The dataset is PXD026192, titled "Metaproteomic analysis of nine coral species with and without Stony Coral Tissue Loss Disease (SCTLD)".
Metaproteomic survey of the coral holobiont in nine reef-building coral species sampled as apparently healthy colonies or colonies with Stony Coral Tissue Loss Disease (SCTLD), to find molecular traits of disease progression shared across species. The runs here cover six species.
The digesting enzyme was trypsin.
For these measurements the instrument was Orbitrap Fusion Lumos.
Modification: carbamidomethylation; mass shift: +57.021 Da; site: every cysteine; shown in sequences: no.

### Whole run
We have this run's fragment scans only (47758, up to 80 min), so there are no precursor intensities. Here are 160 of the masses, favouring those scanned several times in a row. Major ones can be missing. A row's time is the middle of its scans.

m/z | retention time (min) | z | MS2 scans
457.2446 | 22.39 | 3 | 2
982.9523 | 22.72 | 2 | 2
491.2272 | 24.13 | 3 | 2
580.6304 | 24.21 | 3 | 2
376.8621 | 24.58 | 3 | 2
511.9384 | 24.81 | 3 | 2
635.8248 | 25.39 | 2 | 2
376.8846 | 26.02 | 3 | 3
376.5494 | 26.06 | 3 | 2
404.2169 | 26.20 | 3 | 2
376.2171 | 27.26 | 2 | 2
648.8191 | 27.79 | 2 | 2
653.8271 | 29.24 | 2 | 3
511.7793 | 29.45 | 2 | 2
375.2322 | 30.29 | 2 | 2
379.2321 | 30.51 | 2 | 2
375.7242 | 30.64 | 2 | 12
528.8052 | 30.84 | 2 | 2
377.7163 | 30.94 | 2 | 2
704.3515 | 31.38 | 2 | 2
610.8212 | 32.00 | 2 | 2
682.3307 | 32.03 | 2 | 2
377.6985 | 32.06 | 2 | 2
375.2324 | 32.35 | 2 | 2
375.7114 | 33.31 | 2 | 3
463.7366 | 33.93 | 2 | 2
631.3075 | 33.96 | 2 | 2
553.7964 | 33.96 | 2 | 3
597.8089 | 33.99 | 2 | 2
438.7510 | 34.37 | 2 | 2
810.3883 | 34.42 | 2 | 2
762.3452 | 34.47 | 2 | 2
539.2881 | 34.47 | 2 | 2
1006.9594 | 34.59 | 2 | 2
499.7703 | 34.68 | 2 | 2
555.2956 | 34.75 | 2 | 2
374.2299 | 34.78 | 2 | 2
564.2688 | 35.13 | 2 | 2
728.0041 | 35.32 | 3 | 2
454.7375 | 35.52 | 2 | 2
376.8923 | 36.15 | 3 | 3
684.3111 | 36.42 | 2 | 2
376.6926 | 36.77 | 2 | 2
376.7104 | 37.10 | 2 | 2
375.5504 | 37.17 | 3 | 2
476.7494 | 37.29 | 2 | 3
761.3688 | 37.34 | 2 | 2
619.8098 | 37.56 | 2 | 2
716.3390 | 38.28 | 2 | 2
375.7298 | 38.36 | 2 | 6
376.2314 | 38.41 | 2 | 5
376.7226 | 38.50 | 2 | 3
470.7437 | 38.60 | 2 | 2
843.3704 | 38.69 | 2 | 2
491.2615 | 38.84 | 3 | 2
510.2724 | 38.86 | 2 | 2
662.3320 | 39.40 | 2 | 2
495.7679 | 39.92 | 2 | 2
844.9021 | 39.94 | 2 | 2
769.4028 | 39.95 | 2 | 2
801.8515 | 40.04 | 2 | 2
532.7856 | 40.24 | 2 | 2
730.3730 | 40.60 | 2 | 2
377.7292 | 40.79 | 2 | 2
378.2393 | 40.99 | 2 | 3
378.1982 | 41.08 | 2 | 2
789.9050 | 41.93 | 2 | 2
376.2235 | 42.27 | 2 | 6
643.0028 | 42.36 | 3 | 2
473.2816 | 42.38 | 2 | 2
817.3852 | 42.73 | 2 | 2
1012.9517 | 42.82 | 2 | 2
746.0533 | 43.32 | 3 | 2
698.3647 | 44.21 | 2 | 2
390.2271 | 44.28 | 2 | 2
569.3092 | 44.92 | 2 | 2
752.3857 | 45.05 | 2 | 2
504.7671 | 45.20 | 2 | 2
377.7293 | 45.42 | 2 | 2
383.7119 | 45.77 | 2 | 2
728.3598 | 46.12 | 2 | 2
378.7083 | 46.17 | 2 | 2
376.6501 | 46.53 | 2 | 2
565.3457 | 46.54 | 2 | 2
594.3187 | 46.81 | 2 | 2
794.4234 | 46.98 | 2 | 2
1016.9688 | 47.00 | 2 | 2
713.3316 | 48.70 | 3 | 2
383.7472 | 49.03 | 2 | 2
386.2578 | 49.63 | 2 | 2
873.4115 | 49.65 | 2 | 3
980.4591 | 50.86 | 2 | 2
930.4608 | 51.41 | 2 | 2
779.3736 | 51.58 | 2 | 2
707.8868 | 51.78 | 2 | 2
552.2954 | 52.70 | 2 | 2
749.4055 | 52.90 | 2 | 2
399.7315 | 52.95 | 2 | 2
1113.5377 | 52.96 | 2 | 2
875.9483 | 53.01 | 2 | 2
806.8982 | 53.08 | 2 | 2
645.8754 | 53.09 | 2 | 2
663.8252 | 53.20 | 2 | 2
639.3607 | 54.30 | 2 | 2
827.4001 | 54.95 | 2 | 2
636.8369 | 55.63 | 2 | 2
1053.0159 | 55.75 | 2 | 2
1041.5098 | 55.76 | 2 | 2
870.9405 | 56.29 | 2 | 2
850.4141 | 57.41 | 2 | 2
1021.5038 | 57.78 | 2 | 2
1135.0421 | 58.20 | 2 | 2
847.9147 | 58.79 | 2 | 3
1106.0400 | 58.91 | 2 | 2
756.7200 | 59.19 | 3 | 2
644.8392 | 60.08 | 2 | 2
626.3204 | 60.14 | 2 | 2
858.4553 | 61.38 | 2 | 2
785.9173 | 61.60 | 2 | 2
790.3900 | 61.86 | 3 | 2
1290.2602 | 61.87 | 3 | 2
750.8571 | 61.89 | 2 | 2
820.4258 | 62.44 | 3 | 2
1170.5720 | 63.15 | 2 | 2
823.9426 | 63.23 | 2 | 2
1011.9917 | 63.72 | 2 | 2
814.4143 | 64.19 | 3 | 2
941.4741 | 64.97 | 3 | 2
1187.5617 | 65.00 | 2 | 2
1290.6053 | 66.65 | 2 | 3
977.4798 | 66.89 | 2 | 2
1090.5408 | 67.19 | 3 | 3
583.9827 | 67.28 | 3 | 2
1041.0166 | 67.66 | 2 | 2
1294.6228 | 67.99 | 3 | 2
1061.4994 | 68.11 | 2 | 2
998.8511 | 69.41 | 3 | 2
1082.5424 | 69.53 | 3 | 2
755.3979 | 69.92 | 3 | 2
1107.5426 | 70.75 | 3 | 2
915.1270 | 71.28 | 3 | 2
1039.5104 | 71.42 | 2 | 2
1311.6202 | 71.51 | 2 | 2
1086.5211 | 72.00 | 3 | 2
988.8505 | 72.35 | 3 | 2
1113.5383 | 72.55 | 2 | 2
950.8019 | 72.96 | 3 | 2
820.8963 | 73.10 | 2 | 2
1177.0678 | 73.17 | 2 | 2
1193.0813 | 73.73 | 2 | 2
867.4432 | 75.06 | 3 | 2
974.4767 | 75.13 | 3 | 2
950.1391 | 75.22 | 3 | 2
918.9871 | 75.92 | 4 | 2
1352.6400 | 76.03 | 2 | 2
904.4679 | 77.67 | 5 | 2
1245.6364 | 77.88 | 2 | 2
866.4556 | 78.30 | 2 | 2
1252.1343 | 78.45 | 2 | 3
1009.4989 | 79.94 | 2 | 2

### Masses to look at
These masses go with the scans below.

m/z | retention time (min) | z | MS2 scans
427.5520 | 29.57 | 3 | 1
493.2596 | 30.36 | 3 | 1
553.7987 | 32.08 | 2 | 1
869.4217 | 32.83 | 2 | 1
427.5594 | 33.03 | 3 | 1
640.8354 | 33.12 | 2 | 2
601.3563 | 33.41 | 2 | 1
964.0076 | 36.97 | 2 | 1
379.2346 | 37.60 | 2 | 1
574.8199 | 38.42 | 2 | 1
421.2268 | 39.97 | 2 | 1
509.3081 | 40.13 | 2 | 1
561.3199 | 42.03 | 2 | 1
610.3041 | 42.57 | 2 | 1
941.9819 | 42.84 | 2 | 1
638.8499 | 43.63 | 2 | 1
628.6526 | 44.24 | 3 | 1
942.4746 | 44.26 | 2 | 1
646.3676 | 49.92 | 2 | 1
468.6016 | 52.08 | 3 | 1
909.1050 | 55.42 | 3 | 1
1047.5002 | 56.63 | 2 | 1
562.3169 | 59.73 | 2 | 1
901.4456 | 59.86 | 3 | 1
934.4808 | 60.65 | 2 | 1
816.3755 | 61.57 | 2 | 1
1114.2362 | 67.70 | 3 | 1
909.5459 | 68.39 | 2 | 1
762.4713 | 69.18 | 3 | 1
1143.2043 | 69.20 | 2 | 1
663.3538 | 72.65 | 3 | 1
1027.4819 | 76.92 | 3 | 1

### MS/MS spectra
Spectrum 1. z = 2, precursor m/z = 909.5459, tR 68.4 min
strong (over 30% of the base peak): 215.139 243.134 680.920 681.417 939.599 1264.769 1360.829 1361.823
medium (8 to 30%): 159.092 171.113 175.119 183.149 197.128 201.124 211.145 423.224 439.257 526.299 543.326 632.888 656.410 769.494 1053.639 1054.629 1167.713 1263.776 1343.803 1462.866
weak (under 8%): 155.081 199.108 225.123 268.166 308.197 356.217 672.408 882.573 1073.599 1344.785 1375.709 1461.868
Peaks accounted for: 175.119 = y1 +R; 543.326 = y5; 656.410 = y6 +L; 769.494 = y7 +I; 882.573 = y8 +L; 939.599 = y9 +G; 1054.629 = y10 +N[+0.9840]; 1167.713 = y11 +L; 1264.769 = y12 +P; 632.888 = y12^2; 1361.823 = y13 +P; 681.417 = y13^2; 1462.866 = y14 +T; 243.134 = b2 +EL; 356.217 = b3 +I; 526.299 = y5-NH3; 1343.803 = y13-H2O; 1344.785 = y13-NH3; 672.408 = y13-H2O^2; 225.123 = b2-H2O; 439.257 = b4-H2O; 215.139 = a2; 155.081 = internal PG; 171.113 = internal GL; 183.149 = internal PL-CO; 199.108 = internal TP; 211.145 = internal PL; 268.166 = internal LPG; 308.197 = internal PPL; 423.224 = internal PPLN[+0.9840]
Peptide: ELITPPLN[+0.9840]GLILPGITR
Estimated confidence: high

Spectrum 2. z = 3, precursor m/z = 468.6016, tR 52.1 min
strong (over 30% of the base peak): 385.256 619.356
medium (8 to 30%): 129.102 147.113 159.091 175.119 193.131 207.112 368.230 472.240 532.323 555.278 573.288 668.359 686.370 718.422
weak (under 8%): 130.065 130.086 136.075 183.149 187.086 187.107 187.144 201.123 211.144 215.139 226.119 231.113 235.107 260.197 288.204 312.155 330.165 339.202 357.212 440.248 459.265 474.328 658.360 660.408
Peaks accounted for: no assignments
Peptide: none found

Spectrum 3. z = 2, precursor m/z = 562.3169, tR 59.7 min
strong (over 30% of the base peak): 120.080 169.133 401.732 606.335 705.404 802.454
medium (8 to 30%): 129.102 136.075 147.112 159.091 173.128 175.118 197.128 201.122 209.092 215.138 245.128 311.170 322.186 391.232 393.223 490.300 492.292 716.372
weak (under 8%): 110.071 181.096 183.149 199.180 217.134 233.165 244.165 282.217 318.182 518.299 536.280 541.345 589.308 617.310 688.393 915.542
Peaks accounted for: 175.118 = y1 +R; 322.186 = y2 +F; 393.223 = y3 +A; 492.292 = y4 +V; 606.335 = y5 +N; 705.404 = y6 +V; 401.732 = y7^2 +P; 915.542 = y8 +L; 209.092 = b2 +[-17.0265]-QP; 518.299 = b5 +LPV; 589.308 = y5-NH3; 181.096 = a2; 490.300 = a5; 169.133 = internal PV-CO; 197.128 = internal PV; 311.170 = internal PVN; 318.182 = internal VAF; 120.080 = imm(F)
Peptide: [-17.0265]-QPLPVNVAFR
Estimated confidence: high

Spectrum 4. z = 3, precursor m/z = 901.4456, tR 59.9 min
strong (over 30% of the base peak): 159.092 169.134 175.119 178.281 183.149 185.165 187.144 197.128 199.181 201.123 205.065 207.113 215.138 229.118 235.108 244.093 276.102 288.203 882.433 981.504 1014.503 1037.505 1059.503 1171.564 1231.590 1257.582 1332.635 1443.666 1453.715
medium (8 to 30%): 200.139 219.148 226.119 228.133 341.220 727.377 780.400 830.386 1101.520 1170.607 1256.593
Peaks accounted for: no assignments
Peptide: not identified

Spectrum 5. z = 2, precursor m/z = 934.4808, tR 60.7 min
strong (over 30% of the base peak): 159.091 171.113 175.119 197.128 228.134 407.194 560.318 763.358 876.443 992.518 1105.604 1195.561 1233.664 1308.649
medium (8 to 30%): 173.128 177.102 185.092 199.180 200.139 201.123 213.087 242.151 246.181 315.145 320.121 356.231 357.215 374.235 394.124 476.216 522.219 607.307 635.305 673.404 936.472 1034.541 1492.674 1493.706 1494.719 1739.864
Peaks accounted for: 246.181 = y2 +VK; 374.235 = y3 +Q; 560.318 = y4 +W; 673.404 = y5 +L; 992.518 = y8 +GFD; 1105.604 = y9 +I; 1233.664 = y11 +GA; 1739.864 = y15; 407.194 = b3 +KYD; 522.219 = b4 +D; 635.305 = b5 +I; 763.358 = b7 +GA; 876.443 = b8 +I; 1195.561 = b11 +GFD; 1308.649 = b12 +L; 1494.719 = b13 +W; 356.231 = y3-H2O; 357.215 = y3-NH3; 607.307 = a5; 171.113 = internal IG; 200.139 = internal QV-CO; 228.134 = internal QV; 242.151 = internal IGA; 315.145 = internal WQ; 320.121 = internal GFD; 394.124 = internal YDD; 159.091 = imm(W)
Peptide: KYDDIGAIGFDLWQVK
Estimated confidence: high

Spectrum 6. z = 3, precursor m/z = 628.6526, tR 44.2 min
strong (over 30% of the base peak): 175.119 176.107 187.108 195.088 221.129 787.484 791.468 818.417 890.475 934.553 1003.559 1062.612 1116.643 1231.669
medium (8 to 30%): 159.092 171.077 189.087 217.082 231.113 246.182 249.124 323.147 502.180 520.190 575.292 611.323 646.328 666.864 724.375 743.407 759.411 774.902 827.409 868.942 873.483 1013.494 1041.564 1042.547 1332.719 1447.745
Peaks accounted for: 246.182 = y2 +VK; 743.407 = y6; 890.475 = y7 +F; 1003.559 = y8 +I; 1116.643 = y9 +I; 1231.669 = y10 +D; 1332.719 = y11 +T; 666.864 = y11^2; 1447.745 = y12 +D; 724.375 = y12^2; 774.902 = y13^2 +T; 818.417 = y14^2 +S; 868.942 = y15^2 +T; 249.124 = b2 +FT; 231.113 = b2-H2O; 221.129 = a2; 171.077 = internal TS-H2O; 189.087 = internal TS; 217.082 = internal TD
Peptide: FTSTDTDIIFN[+0.9840]RPEVK
Estimated confidence: fairly high

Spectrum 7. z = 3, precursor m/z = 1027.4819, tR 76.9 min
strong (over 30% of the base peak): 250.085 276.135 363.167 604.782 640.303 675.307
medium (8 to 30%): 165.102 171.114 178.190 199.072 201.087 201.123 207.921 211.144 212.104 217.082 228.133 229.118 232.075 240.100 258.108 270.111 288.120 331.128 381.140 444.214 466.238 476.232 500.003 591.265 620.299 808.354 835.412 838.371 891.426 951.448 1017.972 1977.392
Peaks accounted for: 250.085 = y2 +CA; 276.135 = b2 +FQ; 363.167 = b3 +S; 620.299 = b6 +SAV; 838.371 = b8 +M[+15.9949]A; 951.448 = b9 +L; 232.075 = y2-H2O; 288.120 = internal EAS
Peptide: FQSSAVM[+15.9949]ALQEASEAYLVGLFEDTNLCA
Estimated confidence: low

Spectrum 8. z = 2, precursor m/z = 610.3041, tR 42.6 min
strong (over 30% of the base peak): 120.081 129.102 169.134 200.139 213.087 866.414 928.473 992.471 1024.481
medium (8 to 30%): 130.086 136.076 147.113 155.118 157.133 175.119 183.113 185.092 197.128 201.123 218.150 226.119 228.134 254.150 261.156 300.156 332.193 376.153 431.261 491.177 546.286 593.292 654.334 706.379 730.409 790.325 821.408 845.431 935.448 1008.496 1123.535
Peaks accounted for: 147.113 = y1 +K; 218.150 = y2 +A; 593.292 = y5 +M[+15.9949]DL; 706.379 = y6 +L; 821.408 = y7 +D; 935.448 = y8 +N; 992.471 = y9 +G; 228.134 = b2 +NL; 129.102 = y1-H2O; 130.086 = y1-NH3; 201.123 = y2-NH3; 928.473 = y9-CH4SO; 200.139 = a2; 300.156 = internal DLA; 376.153 = internal DLM[+15.9949]; 491.177 = internal DLM[+15.9949]D
Peptide: NLGNDLM[+15.9949]DLAK
Estimated confidence: high

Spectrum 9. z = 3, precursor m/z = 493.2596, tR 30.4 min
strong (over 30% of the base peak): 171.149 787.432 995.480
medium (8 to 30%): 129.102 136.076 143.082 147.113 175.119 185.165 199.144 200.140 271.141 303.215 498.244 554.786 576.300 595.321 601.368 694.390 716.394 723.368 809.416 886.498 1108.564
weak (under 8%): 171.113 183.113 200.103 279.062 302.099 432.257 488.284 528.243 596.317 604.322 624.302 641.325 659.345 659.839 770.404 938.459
Peaks accounted for: 175.119 = y1 +R; 303.215 = y2 +K; 432.257 = y3 +E; 595.321 = y4 +Y; 694.390 = y5 +V; 809.416 = y6 +D; 938.459 = y7 +E; 995.480 = y8 +G; 498.244 = y8^2; 1108.564 = y9 +L; 554.786 = y9^2; 604.322 = y10^2 +V; 143.082 = b2 +AA; 271.141 = b3 +Q; 659.345 = y11-H2O^2; 659.839 = y11-NH3^2; 302.099 = internal GED; 136.076 = imm(Y)
Peptide: AAQVLGEDVYEKR
Estimated confidence: high

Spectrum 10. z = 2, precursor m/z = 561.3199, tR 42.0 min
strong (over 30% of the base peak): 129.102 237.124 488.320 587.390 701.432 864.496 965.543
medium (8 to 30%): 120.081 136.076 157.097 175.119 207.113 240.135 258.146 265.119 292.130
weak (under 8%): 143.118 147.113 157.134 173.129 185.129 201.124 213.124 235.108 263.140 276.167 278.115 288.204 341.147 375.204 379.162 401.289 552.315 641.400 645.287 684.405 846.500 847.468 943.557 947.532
Peaks accounted for: 175.119 = y1 +R; 288.204 = y2 +L; 401.289 = y3 +L; 488.320 = y4 +S; 587.390 = y5 +V; 701.432 = y6 +N; 864.496 = y7 +Y; 965.543 = y8 +T; 157.097 = b2 +GV; 258.146 = b3 +T; 684.405 = y6-NH3; 847.468 = y7-NH3; 240.135 = b3-H2O; 129.102 = a2; 552.315 = prec-H2O^2; 173.129 = internal VT-CO; 201.124 = internal VT; 237.124 = internal TY-CO; 265.119 = internal TY; 278.115 = internal YN; 379.162 = internal TYN; 136.076 = imm(Y)
Peptide: GVTYNVSLLR
Estimated confidence: high

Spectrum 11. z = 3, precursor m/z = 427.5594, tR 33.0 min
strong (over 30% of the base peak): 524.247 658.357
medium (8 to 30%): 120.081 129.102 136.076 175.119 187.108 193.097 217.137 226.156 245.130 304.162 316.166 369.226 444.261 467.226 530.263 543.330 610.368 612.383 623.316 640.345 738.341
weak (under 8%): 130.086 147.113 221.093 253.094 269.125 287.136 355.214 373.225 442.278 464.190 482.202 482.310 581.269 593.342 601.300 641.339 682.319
Peaks accounted for: 175.119 = y1 +R; 304.162 = y2 +E; 467.226 = y3 +Y; 524.247 = y4 +G; 623.316 = y5 +V; 738.341 = y6 +D; 226.156 = b2 +KP; 373.225 = b3 +F; 444.261 = b4 +A; 543.330 = b5 +V; 658.357 = b6 +D; 287.136 = y2-NH3; 355.214 = b3-H2O; 640.345 = b6-H2O; 193.097 = internal GY-CO; 221.093 = internal GY; 245.130 = internal PF; 316.166 = internal PFA; 530.263 = internal PFAVD; 120.081 = imm(F); 136.076 = imm(Y)
Peptide: KPFAVDVGYER
Estimated confidence: high

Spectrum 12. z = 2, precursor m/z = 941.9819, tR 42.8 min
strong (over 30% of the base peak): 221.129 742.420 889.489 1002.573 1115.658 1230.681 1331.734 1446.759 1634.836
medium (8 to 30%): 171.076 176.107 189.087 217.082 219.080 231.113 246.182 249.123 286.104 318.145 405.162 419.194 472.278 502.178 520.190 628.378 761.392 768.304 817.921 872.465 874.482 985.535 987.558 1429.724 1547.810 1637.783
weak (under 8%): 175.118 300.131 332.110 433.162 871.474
Compared with scan 6, the neutral mass is about 0.99 Da lighter. Shared peaks include scan 6's b2 and y2. Moved by the same mass: that scan's y6 to 742.420, y7 to 889.489, y8 to 1002.573, y9 to 1115.658, y10 to 1230.681.
Peaks accounted for: 246.182 = y2 +VK; 472.278 = y4 +PE; 628.378 = y5 +R; 742.420 = y6 +N; 889.489 = y7 +F; 1002.573 = y8 +I; 1115.658 = y9 +I; 1230.681 = y10 +D; 1331.734 = y11 +T; 1446.759 = y12 +D; 1547.810 = y13 +T; 1634.836 = y14 +S; 817.921 = y14^2; 249.123 = b2 +FT; 768.304 = b7; 1637.783 = b14; 871.474 = y7-H2O; 872.465 = y7-NH3; 1429.724 = y12-NH3; 231.113 = b2-H2O; 318.145 = b3-H2O; 419.194 = b4-H2O; 221.129 = a2; 171.076 = internal TS-H2O; 189.087 = internal TS; 217.082 = internal TD; 332.110 = internal DTD; 405.162 = internal TSTD
Peptide: FTSTDTDIIFNRPEVK
Estimated confidence: high

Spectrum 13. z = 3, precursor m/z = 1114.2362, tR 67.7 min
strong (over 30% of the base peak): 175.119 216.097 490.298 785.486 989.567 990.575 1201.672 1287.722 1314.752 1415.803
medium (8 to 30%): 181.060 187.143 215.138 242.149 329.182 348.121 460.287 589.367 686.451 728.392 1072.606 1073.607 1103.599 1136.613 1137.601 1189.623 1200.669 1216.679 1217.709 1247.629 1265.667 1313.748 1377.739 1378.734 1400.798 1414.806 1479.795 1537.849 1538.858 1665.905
Peaks accounted for: no assignments
Peptide: unassigned

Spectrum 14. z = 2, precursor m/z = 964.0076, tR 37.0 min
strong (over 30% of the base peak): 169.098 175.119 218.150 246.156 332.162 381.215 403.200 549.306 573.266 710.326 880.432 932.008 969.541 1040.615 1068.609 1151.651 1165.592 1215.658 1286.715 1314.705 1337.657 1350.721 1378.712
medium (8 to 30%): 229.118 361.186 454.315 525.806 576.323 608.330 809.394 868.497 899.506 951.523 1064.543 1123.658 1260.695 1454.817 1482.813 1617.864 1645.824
Peaks accounted for: 218.150 = y2 +AK; 381.215 = y3 +Y; 549.306 = y5 +PA; 454.315 = b4; 868.497 = b8; 969.541 = b9 +T; 1068.609 = b10 +V; 1215.658 = b11 +M[+15.9949]; 608.330 = b11^2; 1378.712 = b12 +Y; 951.523 = b9-H2O; 525.806 = b10-H2O^2; 1151.651 = b11-CH4SO; 1314.705 = b12-CH4SO; 1040.615 = a10; 1350.721 = a12; 932.008 = prec-CH4SO^2; 332.162 = internal YPA; 403.200 = internal PAYA
Peptide: IAIRPTSETVM[+15.9949]YPAYAK
Estimated confidence: high

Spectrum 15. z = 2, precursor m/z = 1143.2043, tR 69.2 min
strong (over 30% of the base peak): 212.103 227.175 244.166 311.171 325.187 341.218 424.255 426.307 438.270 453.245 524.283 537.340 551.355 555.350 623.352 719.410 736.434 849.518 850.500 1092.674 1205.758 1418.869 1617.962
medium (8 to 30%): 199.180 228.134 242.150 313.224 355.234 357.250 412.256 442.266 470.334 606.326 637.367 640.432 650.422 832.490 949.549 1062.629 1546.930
Peaks accounted for: 244.166 = y2 +PK; 357.250 = y3 +L; 470.334 = y4 +L; 1092.674 = y10; 1205.758 = y11 +L; 1418.869 = y14 +GGV; 1546.930 = y15 +Q; 1617.962 = y16 +A; 227.175 = b2 +LL; 355.234 = b4 +AG; 555.350 = b6 +VT; 537.340 = b6-H2O; 650.422 = b7-H2O; 849.518 = b9-H2O; 850.500 = b9-NH3; 1062.629 = b12-H2O; 199.180 = a2; 212.103 = internal PN; 228.134 = internal NI; 242.150 = internal IQ; 325.187 = internal LPN; 341.218 = internal LAGV; 412.256 = internal IQAV; 424.255 = internal VLPN; 438.270 = internal LPNI; 453.245 = internal PNIQ; 524.283 = internal PNIQA; 623.352 = internal PNIQAV
Peptide: LLAGVTIAQGGVLPNIQAVLLPK
Estimated confidence: high

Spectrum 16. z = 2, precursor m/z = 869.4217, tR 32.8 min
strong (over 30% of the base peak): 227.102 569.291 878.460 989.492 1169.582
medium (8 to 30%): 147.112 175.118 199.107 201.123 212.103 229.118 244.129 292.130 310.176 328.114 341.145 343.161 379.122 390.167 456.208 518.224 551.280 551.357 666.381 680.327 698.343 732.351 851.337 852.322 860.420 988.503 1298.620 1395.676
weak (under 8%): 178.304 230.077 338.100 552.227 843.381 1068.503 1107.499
Peaks accounted for: 147.112 = y1 +K; 310.176 = y2 +Y; 551.357 = y4 +KL; 666.381 = y5 +D; 878.460 = y7 +PD; 1169.582 = y9 +YQ; 1298.620 = y10 +E; 1395.676 = y11 +P; 698.343 = y11^2; 229.118 = b2 +ID; 343.161 = b3 +N; 988.503 = y8-H2O; 989.492 = y8-NH3; 552.227 = b5-NH3; 201.123 = a2; 860.420 = prec-H2O^2; 199.107 = internal PE-CO; 212.103 = internal NP; 227.102 = internal PE; 230.077 = internal DN; 244.129 = internal DK; 292.130 = internal YQ; 328.114 = internal PDD; 341.145 = internal NPE; 390.167 = internal PEY; 456.208 = internal PDDK; 518.224 = internal PEYQ; 569.291 = internal PDDKL; 732.351 = internal PDDKLY
Peptide: IDNPEYQPDDKLYK
Estimated confidence: high

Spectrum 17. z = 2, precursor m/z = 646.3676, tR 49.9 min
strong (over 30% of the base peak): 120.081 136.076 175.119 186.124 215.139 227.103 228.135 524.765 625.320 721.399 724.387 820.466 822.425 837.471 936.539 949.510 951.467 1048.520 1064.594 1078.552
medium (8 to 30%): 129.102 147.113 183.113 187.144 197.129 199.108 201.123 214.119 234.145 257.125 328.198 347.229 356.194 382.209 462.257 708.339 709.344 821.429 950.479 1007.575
Peaks accounted for: 147.113 = y1 +K; 234.145 = y2 +S; 347.229 = y3 +L; 462.257 = y4 +D; 625.320 = y5 +Y; 724.387 = y6 +V; 837.471 = y7 +L; 936.539 = y8 +V; 1007.575 = y9 +A; 1064.594 = y10 +G; 228.135 = b3 +GAV; 356.194 = b5 +GA; 129.102 = y1-H2O; 328.198 = a5; 136.076 = imm(Y)
Peptide: GAVGAVLVYDLSK
Estimated confidence: high

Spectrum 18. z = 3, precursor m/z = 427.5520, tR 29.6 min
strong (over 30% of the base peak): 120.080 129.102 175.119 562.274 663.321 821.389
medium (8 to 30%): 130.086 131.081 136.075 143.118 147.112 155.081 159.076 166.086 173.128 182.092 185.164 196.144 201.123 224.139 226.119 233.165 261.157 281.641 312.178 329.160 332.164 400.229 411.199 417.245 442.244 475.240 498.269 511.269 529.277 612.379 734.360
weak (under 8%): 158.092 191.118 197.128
Peaks accounted for: 175.119 = y1 +R; 312.178 = y2 +H; 475.240 = y3 +Y; 562.274 = y4 +S; 281.641 = y4^2; 663.321 = y5 +T; 332.164 = y5^2; 734.360 = y6 +A; 821.389 = y7 +S; 411.199 = y7^2; 158.092 = y1-NH3; 182.092 = b2-H2O; 329.160 = b3-H2O; 442.244 = b4-H2O; 529.277 = b5-H2O; 131.081 = internal SA-CO; 159.076 = internal SA; 173.128 = internal LS-CO; 201.123 = internal LS; 120.080 = imm(F); 136.075 = imm(Y)
Peptide: QAFLSATSYHR
Estimated confidence: high

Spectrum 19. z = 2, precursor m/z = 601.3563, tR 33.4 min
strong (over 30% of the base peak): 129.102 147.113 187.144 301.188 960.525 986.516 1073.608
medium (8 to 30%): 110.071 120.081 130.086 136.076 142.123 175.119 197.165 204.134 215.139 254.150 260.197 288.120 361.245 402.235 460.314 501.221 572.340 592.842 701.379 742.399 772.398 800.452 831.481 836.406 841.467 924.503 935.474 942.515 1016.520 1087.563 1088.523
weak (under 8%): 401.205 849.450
Peaks accounted for: 147.113 = y1 +K; 260.197 = y2 +L; 361.245 = y3 +T; 460.314 = y4 +V; 831.481 = y7 +EEI; 960.525 = y8 +E; 1073.608 = y9 +I; 742.399 = b6; 841.467 = b7 +V; 942.515 = b8 +T; 129.102 = y1-H2O; 130.086 = y1-NH3; 924.503 = b8-H2O; 592.842 = prec-NH3^2; 501.221 = internal IEEE
Peptide: KIEEEIVTLK
Estimated confidence: high

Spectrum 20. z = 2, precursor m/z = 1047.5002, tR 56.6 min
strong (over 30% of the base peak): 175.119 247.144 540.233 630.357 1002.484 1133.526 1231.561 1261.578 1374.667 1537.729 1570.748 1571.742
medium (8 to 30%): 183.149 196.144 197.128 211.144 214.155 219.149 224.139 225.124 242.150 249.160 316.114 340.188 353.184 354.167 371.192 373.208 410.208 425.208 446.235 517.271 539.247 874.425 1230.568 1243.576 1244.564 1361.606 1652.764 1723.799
Peaks accounted for: 175.119 = y1 +R; 446.235 = y4 +AAE; 517.271 = y5 +A; 630.357 = y6 +L; 874.425 = y8 +ED; 1002.484 = y9 +Q; 1133.526 = y10 +M; 1261.578 = y11 +Q; 1374.667 = y12 +L; 1537.729 = y13 +Y; 1652.764 = y14 +D; 1723.799 = y15 +A; 242.150 = b2 +QL; 371.192 = b3 +E; 1243.576 = y11-H2O; 1244.564 = y11-NH3; 224.139 = b2-H2O; 225.124 = b2-NH3; 353.184 = b3-H2O; 354.167 = b3-NH3; 539.247 = b5-H2O; 540.233 = b5-NH3; 214.155 = a2; 316.114 = internal EAD
Peptide: QLEADYLQMQEDLAAAER
Estimated confidence: high

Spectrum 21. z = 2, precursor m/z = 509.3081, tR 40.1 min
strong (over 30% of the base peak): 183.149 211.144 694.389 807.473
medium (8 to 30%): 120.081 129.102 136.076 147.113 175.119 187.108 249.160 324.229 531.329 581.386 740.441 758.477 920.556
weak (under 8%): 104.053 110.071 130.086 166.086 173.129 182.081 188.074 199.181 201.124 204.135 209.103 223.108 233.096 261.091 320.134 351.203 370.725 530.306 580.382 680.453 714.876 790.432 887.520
Peaks accounted for: 175.119 = y1 +R; 531.329 = y5; 694.389 = y6 +Y; 807.473 = y7 +L; 920.556 = y8 +I; 211.144 = b2 +PI; 324.229 = b3 +L; 183.149 = a2; 187.108 = internal SV; 136.076 = imm(Y)
Peptide: PILYSVVAR
Estimated confidence: high

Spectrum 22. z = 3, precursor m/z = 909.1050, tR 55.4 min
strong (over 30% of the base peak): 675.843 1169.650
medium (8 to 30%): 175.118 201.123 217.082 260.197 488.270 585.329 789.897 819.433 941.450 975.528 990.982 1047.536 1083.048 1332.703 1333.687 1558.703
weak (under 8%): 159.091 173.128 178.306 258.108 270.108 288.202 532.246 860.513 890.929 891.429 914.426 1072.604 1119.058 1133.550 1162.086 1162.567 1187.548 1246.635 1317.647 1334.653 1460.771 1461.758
Peaks accounted for: 175.118 = y1 +R; 819.433 = y7; 975.528 = y8 +R; 488.270 = y8^2; 675.843 = y11^2 +PYD; 789.897 = y13^2 +ID; 890.929 = y15^2 +SD; 941.450 = y16^2 +T; 990.982 = y17^2 +V; 1047.536 = y18^2 +L; 1083.048 = y19^2 +A; 1162.086 = y21^2 +SA; 217.082 = b2 +TD; 270.108 = b3-H2O; 173.128 = internal VT-CO; 201.123 = internal VT; 891.429 = y15^2 isotope
Peptide: TDAN[+0.9840]SAALVTSDIDPYDRPFLTGER
Estimated confidence: low
Next best: TDANSAALVTSDIDPYDRPFLTGER via the M+1 peak - very low
The 1 Da shift has two readings: isotope or deamidation.

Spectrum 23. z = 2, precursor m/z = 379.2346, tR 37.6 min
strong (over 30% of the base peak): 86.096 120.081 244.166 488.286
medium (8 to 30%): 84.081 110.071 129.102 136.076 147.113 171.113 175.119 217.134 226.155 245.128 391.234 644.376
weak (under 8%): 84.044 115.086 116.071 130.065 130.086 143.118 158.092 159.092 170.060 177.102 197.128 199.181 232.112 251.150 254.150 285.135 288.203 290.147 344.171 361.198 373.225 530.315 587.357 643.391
Peaks accounted for: 147.113 = y1 +K; 244.166 = y2 +P; 391.234 = y3 +F; 488.286 = y4 +P; 587.357 = y5 +V; 644.376 = y6 +G; 171.113 = b2 +IG; 129.102 = y1-H2O; 130.086 = y1-NH3; 226.155 = y2-H2O; 373.225 = y3-H2O; 143.118 = a2; 197.128 = internal VP; 217.134 = internal PF-CO; 245.128 = internal PF; 254.150 = internal GVP; 84.081 = imm(K-NH3); 86.096 = imm(L/I); 120.081 = imm(F)
Peptide: IGVPFPK
Estimated confidence: fairly high

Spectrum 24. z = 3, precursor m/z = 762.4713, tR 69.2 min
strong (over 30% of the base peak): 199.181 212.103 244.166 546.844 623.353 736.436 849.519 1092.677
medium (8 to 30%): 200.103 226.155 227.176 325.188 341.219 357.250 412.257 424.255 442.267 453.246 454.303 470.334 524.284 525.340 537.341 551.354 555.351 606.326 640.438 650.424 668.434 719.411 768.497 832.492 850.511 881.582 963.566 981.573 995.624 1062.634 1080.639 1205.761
Same neutral mass as scan 15, at another charge and at about the same time. Recurring here: scan 15's b2, b6, y2, y3, y4, y10 and y11.
Peaks accounted for: 244.166 = y2 +PK; 357.250 = y3 +L; 470.334 = y4 +L; 640.438 = y6 +AV; 768.497 = y7 +Q; 881.582 = y8 +I; 995.624 = y9 +N; 1092.677 = y10 +P; 546.844 = y10^2; 1205.761 = y11 +L; 227.176 = b2 +LL; 454.303 = b5 +AGV; 555.351 = b6 +T; 668.434 = b7 +I; 981.573 = b11; 1080.639 = b12 +V; 226.155 = y2-H2O; 537.341 = b6-H2O; 650.424 = b7-H2O; 849.519 = b9-H2O; 850.511 = b9-NH3; 963.566 = b11-H2O; 1062.634 = b12-H2O; 199.181 = a2; 200.103 = internal AQ; 212.103 = internal PN; 325.188 = internal LPN; 341.219 = internal LAGV; 412.257 = internal IQAV; 424.255 = internal VLPN; 453.246 = internal PNIQ; 524.284 = internal PNIQA; 623.353 = internal PNIQAV
Peptide: LLAGVTIAQGGVLPNIQAVLLPK
Estimated confidence: high

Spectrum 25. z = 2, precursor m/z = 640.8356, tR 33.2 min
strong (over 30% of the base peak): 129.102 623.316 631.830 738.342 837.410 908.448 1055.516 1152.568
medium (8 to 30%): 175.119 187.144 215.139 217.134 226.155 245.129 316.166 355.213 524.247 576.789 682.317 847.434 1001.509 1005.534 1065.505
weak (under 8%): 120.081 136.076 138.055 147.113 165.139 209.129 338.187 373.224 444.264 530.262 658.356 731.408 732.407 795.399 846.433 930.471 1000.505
Same neutral mass as scan 11, at another charge and at about the same time. The peaks in common include that scan's b2, b3, b4, b6, y1, y4, y5 and y6.
Peaks accounted for: 175.119 = y1 +R; 524.247 = y4 +GYE; 623.316 = y5 +V; 738.342 = y6 +D; 837.410 = y7 +V; 908.448 = y8 +A; 1055.516 = y9 +F; 1152.568 = y10 +P; 576.789 = y10^2; 226.155 = b2 +KP; 373.224 = b3 +F; 444.264 = b4 +A; 658.356 = b6 +VD; 209.129 = b2-NH3; 355.213 = b3-H2O; 631.830 = prec-H2O^2; 217.134 = internal PF-CO; 245.129 = internal PF; 316.166 = internal PFA; 530.262 = internal PFAVD; 120.081 = imm(F); 136.076 = imm(Y)
Peptide: KPFAVDVGYER
Estimated confidence: high

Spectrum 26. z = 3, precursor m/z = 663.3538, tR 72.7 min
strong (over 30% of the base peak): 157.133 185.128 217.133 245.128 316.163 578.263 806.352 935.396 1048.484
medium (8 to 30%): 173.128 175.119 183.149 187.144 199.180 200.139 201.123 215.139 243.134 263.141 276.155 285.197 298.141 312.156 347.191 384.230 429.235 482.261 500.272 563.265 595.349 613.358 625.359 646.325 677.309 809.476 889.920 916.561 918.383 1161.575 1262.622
Peaks accounted for: 276.155 = y2 +KE; 347.191 = y3 +A; 563.265 = y5 +SE; 677.309 = y6 +N; 806.352 = y7 +E; 935.396 = y8 +E; 1048.484 = y9 +I; 1161.575 = y10 +I; 1262.622 = y11 +T; 185.128 = b2 +AI; 500.272 = b5 +VDT; 613.358 = b6 +I; 918.383 = y8-NH3; 482.261 = b5-H2O; 595.349 = b6-H2O; 809.476 = b8-H2O; 157.133 = a2; 187.144 = internal TI-CO; 200.139 = internal AK; 215.139 = internal TI; 243.134 = internal IE; 429.235 = internal IVDT
Peptide: AIVDTIITIIEENSEAKE
Estimated confidence: high

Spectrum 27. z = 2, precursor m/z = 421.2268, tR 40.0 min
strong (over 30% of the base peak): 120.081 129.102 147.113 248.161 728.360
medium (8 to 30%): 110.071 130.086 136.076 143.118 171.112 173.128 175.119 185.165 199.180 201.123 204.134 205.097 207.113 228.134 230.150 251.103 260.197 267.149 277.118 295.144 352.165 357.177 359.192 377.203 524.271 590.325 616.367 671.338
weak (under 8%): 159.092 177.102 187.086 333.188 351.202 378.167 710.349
Peaks accounted for: 147.113 = y1 +K; 248.161 = y2 +T; 377.203 = y3 +E; 524.271 = y4 +F; 671.338 = y5 +F; 728.360 = y6 +G; 171.112 = b2 +LG; 129.102 = y1-H2O; 130.086 = y1-NH3; 230.150 = y2-H2O; 359.192 = y3-H2O; 710.349 = y6-H2O; 143.118 = a2; 177.102 = internal GF-CO; 205.097 = internal GF; 267.149 = internal FF-CO; 277.118 = internal FE; 295.144 = internal FF; 352.165 = internal GFF; 378.167 = internal FET; 120.081 = imm(F)
Peptide: LGFFETK
Estimated confidence: high

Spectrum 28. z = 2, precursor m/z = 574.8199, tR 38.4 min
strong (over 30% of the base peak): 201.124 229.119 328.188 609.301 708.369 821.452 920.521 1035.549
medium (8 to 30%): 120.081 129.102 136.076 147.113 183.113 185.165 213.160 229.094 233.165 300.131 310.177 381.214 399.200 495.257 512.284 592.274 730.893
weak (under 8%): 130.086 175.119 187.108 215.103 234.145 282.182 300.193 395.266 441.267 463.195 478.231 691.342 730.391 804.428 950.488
Peaks accounted for: 147.113 = y1 +K; 310.177 = y2 +Y; 381.214 = y3 +A; 495.257 = y4 +N; 609.301 = y5 +N; 708.369 = y6 +V; 821.452 = y7 +L; 920.521 = y8 +V; 1035.549 = y9 +D; 229.119 = b2 +LD; 328.188 = b3 +V; 441.267 = b4 +L; 129.102 = y1-H2O; 130.086 = y1-NH3; 478.231 = y4-NH3; 592.274 = y5-NH3; 691.342 = y6-NH3; 804.428 = y7-NH3; 201.124 = a2; 300.193 = a3; 185.165 = internal VL-CO; 187.108 = internal DV-CO; 213.160 = internal VL; 215.103 = internal DV; 229.094 = internal NN; 300.131 = internal NNA; 399.200 = internal VNNA; 463.195 = internal NNAY; 136.076 = imm(Y)
Peptide: LDVLVNNAYK
Estimated confidence: high

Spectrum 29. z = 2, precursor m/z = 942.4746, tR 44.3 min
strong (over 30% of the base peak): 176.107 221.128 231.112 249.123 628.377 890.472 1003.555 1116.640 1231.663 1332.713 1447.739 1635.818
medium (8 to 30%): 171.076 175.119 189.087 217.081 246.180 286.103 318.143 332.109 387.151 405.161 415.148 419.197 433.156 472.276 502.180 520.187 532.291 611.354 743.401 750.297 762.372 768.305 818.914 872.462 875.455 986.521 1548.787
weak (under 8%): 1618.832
Same neutral mass as scan 6, at another charge and at about the same time. Shared peaks include scan 6's y2, y6, y7, y8, y9, y10, y11 and y12.
Peaks accounted for: 246.180 = y2 +VK; 472.276 = y4 +PE; 628.377 = y5 +R; 743.401 = y6 +N[+0.9840]; 890.472 = y7 +F; 1003.555 = y8 +I; 1116.640 = y9 +I; 1231.663 = y10 +D; 1332.713 = y11 +T; 1447.739 = y12 +D; 1548.787 = y13 +T; 1635.818 = y14 +S; 249.123 = b2 +FT; 768.305 = b7; 611.354 = y5-NH3; 872.462 = y7-H2O; 986.521 = y8-NH3; 231.112 = b2-H2O; 318.143 = b3-H2O; 419.197 = b4-H2O; 750.297 = b7-H2O; 221.128 = a2; 171.076 = internal TS-H2O; 189.087 = internal TS; 217.081 = internal TD; 332.109 = internal DTD; 405.161 = internal TSTD; 433.156 = internal TDTD; 532.291 = internal IFN[+0.9840]R
Peptide: FTSTDTDIIFN[+0.9840]RPEVK
Estimated confidence: high

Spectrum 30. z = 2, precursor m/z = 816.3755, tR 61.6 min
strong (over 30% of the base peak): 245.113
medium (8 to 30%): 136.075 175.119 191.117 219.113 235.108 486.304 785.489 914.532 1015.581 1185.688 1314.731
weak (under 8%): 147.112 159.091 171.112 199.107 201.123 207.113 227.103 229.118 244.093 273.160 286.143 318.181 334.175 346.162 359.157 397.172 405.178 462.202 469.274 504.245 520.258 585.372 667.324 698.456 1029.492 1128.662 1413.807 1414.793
Peaks accounted for: 245.113 = y2 +PE; 346.162 = y3 +T; 235.108 = b2 +YA; 334.175 = b3 +V; 520.258 = b4 +W; 667.324 = b5 +F; 227.103 = y2-H2O; 207.113 = a2; 405.178 = internal GSM[+15.9949]L; 136.075 = imm(Y); 159.091 = imm(W)
Peptide: YAVWFGGSM[+15.9949]LASTPE
Estimated confidence: fairly high

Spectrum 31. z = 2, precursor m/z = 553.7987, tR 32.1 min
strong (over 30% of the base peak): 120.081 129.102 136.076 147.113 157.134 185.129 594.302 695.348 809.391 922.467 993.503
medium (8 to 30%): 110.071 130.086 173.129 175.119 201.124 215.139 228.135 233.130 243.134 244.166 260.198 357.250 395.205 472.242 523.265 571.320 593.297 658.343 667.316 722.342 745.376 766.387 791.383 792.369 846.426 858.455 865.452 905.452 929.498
Peaks accounted for: 175.119 = y1 +R; 395.205 = y3 +YG; 523.265 = y4 +Q; 594.302 = y5 +A; 695.348 = y6 +T; 809.391 = y7 +N; 922.467 = y8 +L; 993.503 = y9 +A; 185.129 = b2 +LA; 791.383 = y7-H2O; 792.369 = y7-NH3; 905.452 = y8-NH3; 157.134 = a2; 228.135 = internal LN; 136.076 = imm(Y)
Peptide: LALNTAQYGR
Estimated confidence: fairly high

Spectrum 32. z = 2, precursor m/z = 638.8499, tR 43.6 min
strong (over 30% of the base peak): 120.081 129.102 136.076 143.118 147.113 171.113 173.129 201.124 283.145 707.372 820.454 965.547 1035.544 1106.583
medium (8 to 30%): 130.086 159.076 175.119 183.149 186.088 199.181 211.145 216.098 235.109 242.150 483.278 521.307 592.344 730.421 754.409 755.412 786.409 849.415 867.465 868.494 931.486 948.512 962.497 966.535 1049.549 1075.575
Peaks accounted for: 147.113 = y1 +K; 521.307 = y4 +NFL; 592.344 = y5 +A; 707.372 = y6 +D; 820.454 = y7 +L; 948.512 = y8 +Q; 1035.544 = y9 +S; 1106.583 = y10 +A; 171.113 = b2 +AV; 242.150 = b3 +A; 129.102 = y1-H2O; 130.086 = y1-NH3; 931.486 = y8-NH3; 143.118 = a2; 159.076 = internal AS; 186.088 = internal AN; 216.098 = internal SQ; 120.081 = imm(F)
Peptide: AVASQLDANFLK
Estimated confidence: high

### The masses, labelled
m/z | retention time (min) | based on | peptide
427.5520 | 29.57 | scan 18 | QAFLSATSYHR
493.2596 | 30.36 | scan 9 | AAQVLGEDVYEKR
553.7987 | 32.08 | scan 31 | LALNTAQYGR
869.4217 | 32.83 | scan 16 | IDNPEYQPDDKLYK
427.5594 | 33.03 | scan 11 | KPFAVDVGYER
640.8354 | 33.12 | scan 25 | KPFAVDVGYER
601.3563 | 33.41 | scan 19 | KIEEEIVTLK
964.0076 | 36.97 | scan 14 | IAIRPTSETVM[+15.9949]YPAYAK
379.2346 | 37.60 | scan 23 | IGVPFPK
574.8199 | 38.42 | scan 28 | LDVLVNNAYK
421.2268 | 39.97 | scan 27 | LGFFETK
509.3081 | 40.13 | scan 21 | PILYSVVAR
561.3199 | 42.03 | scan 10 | GVTYNVSLLR
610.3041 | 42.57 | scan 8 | NLGNDLM[+15.9949]DLAK
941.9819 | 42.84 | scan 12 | FTSTDTDIIFNRPEVK
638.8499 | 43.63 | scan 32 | AVASQLDANFLK
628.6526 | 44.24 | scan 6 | FTSTDTDIIFN[+0.9840]RPEVK
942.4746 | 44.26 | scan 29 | FTSTDTDIIFN[+0.9840]RPEVK
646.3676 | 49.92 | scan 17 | GAVGAVLVYDLSK
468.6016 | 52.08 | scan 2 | unknown
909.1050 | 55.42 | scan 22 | TDAN[+0.9840]SAALVTSDIDPYDRPFLTGER (uncertain)
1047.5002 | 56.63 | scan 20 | QLEADYLQMQEDLAAAER
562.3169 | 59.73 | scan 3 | [-17.0265]-QPLPVNVAFR
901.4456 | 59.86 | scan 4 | unknown
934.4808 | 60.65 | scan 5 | KYDDIGAIGFDLWQVK
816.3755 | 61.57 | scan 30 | YAVWFGGSM[+15.9949]LASTPE
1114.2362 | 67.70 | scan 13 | unknown
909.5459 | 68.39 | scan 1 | ELITPPLN[+0.9840]GLILPGITR
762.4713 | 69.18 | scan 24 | LLAGVTIAQGGVLPNIQAVLLPK
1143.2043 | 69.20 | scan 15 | LLAGVTIAQGGVLPNIQAVLLPK
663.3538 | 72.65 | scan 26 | AIVDTIITIIEENSEAKE
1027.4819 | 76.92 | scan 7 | FQSSAVM[+15.9949]ALQEASEAYLVGLFEDTNLCA (uncertain)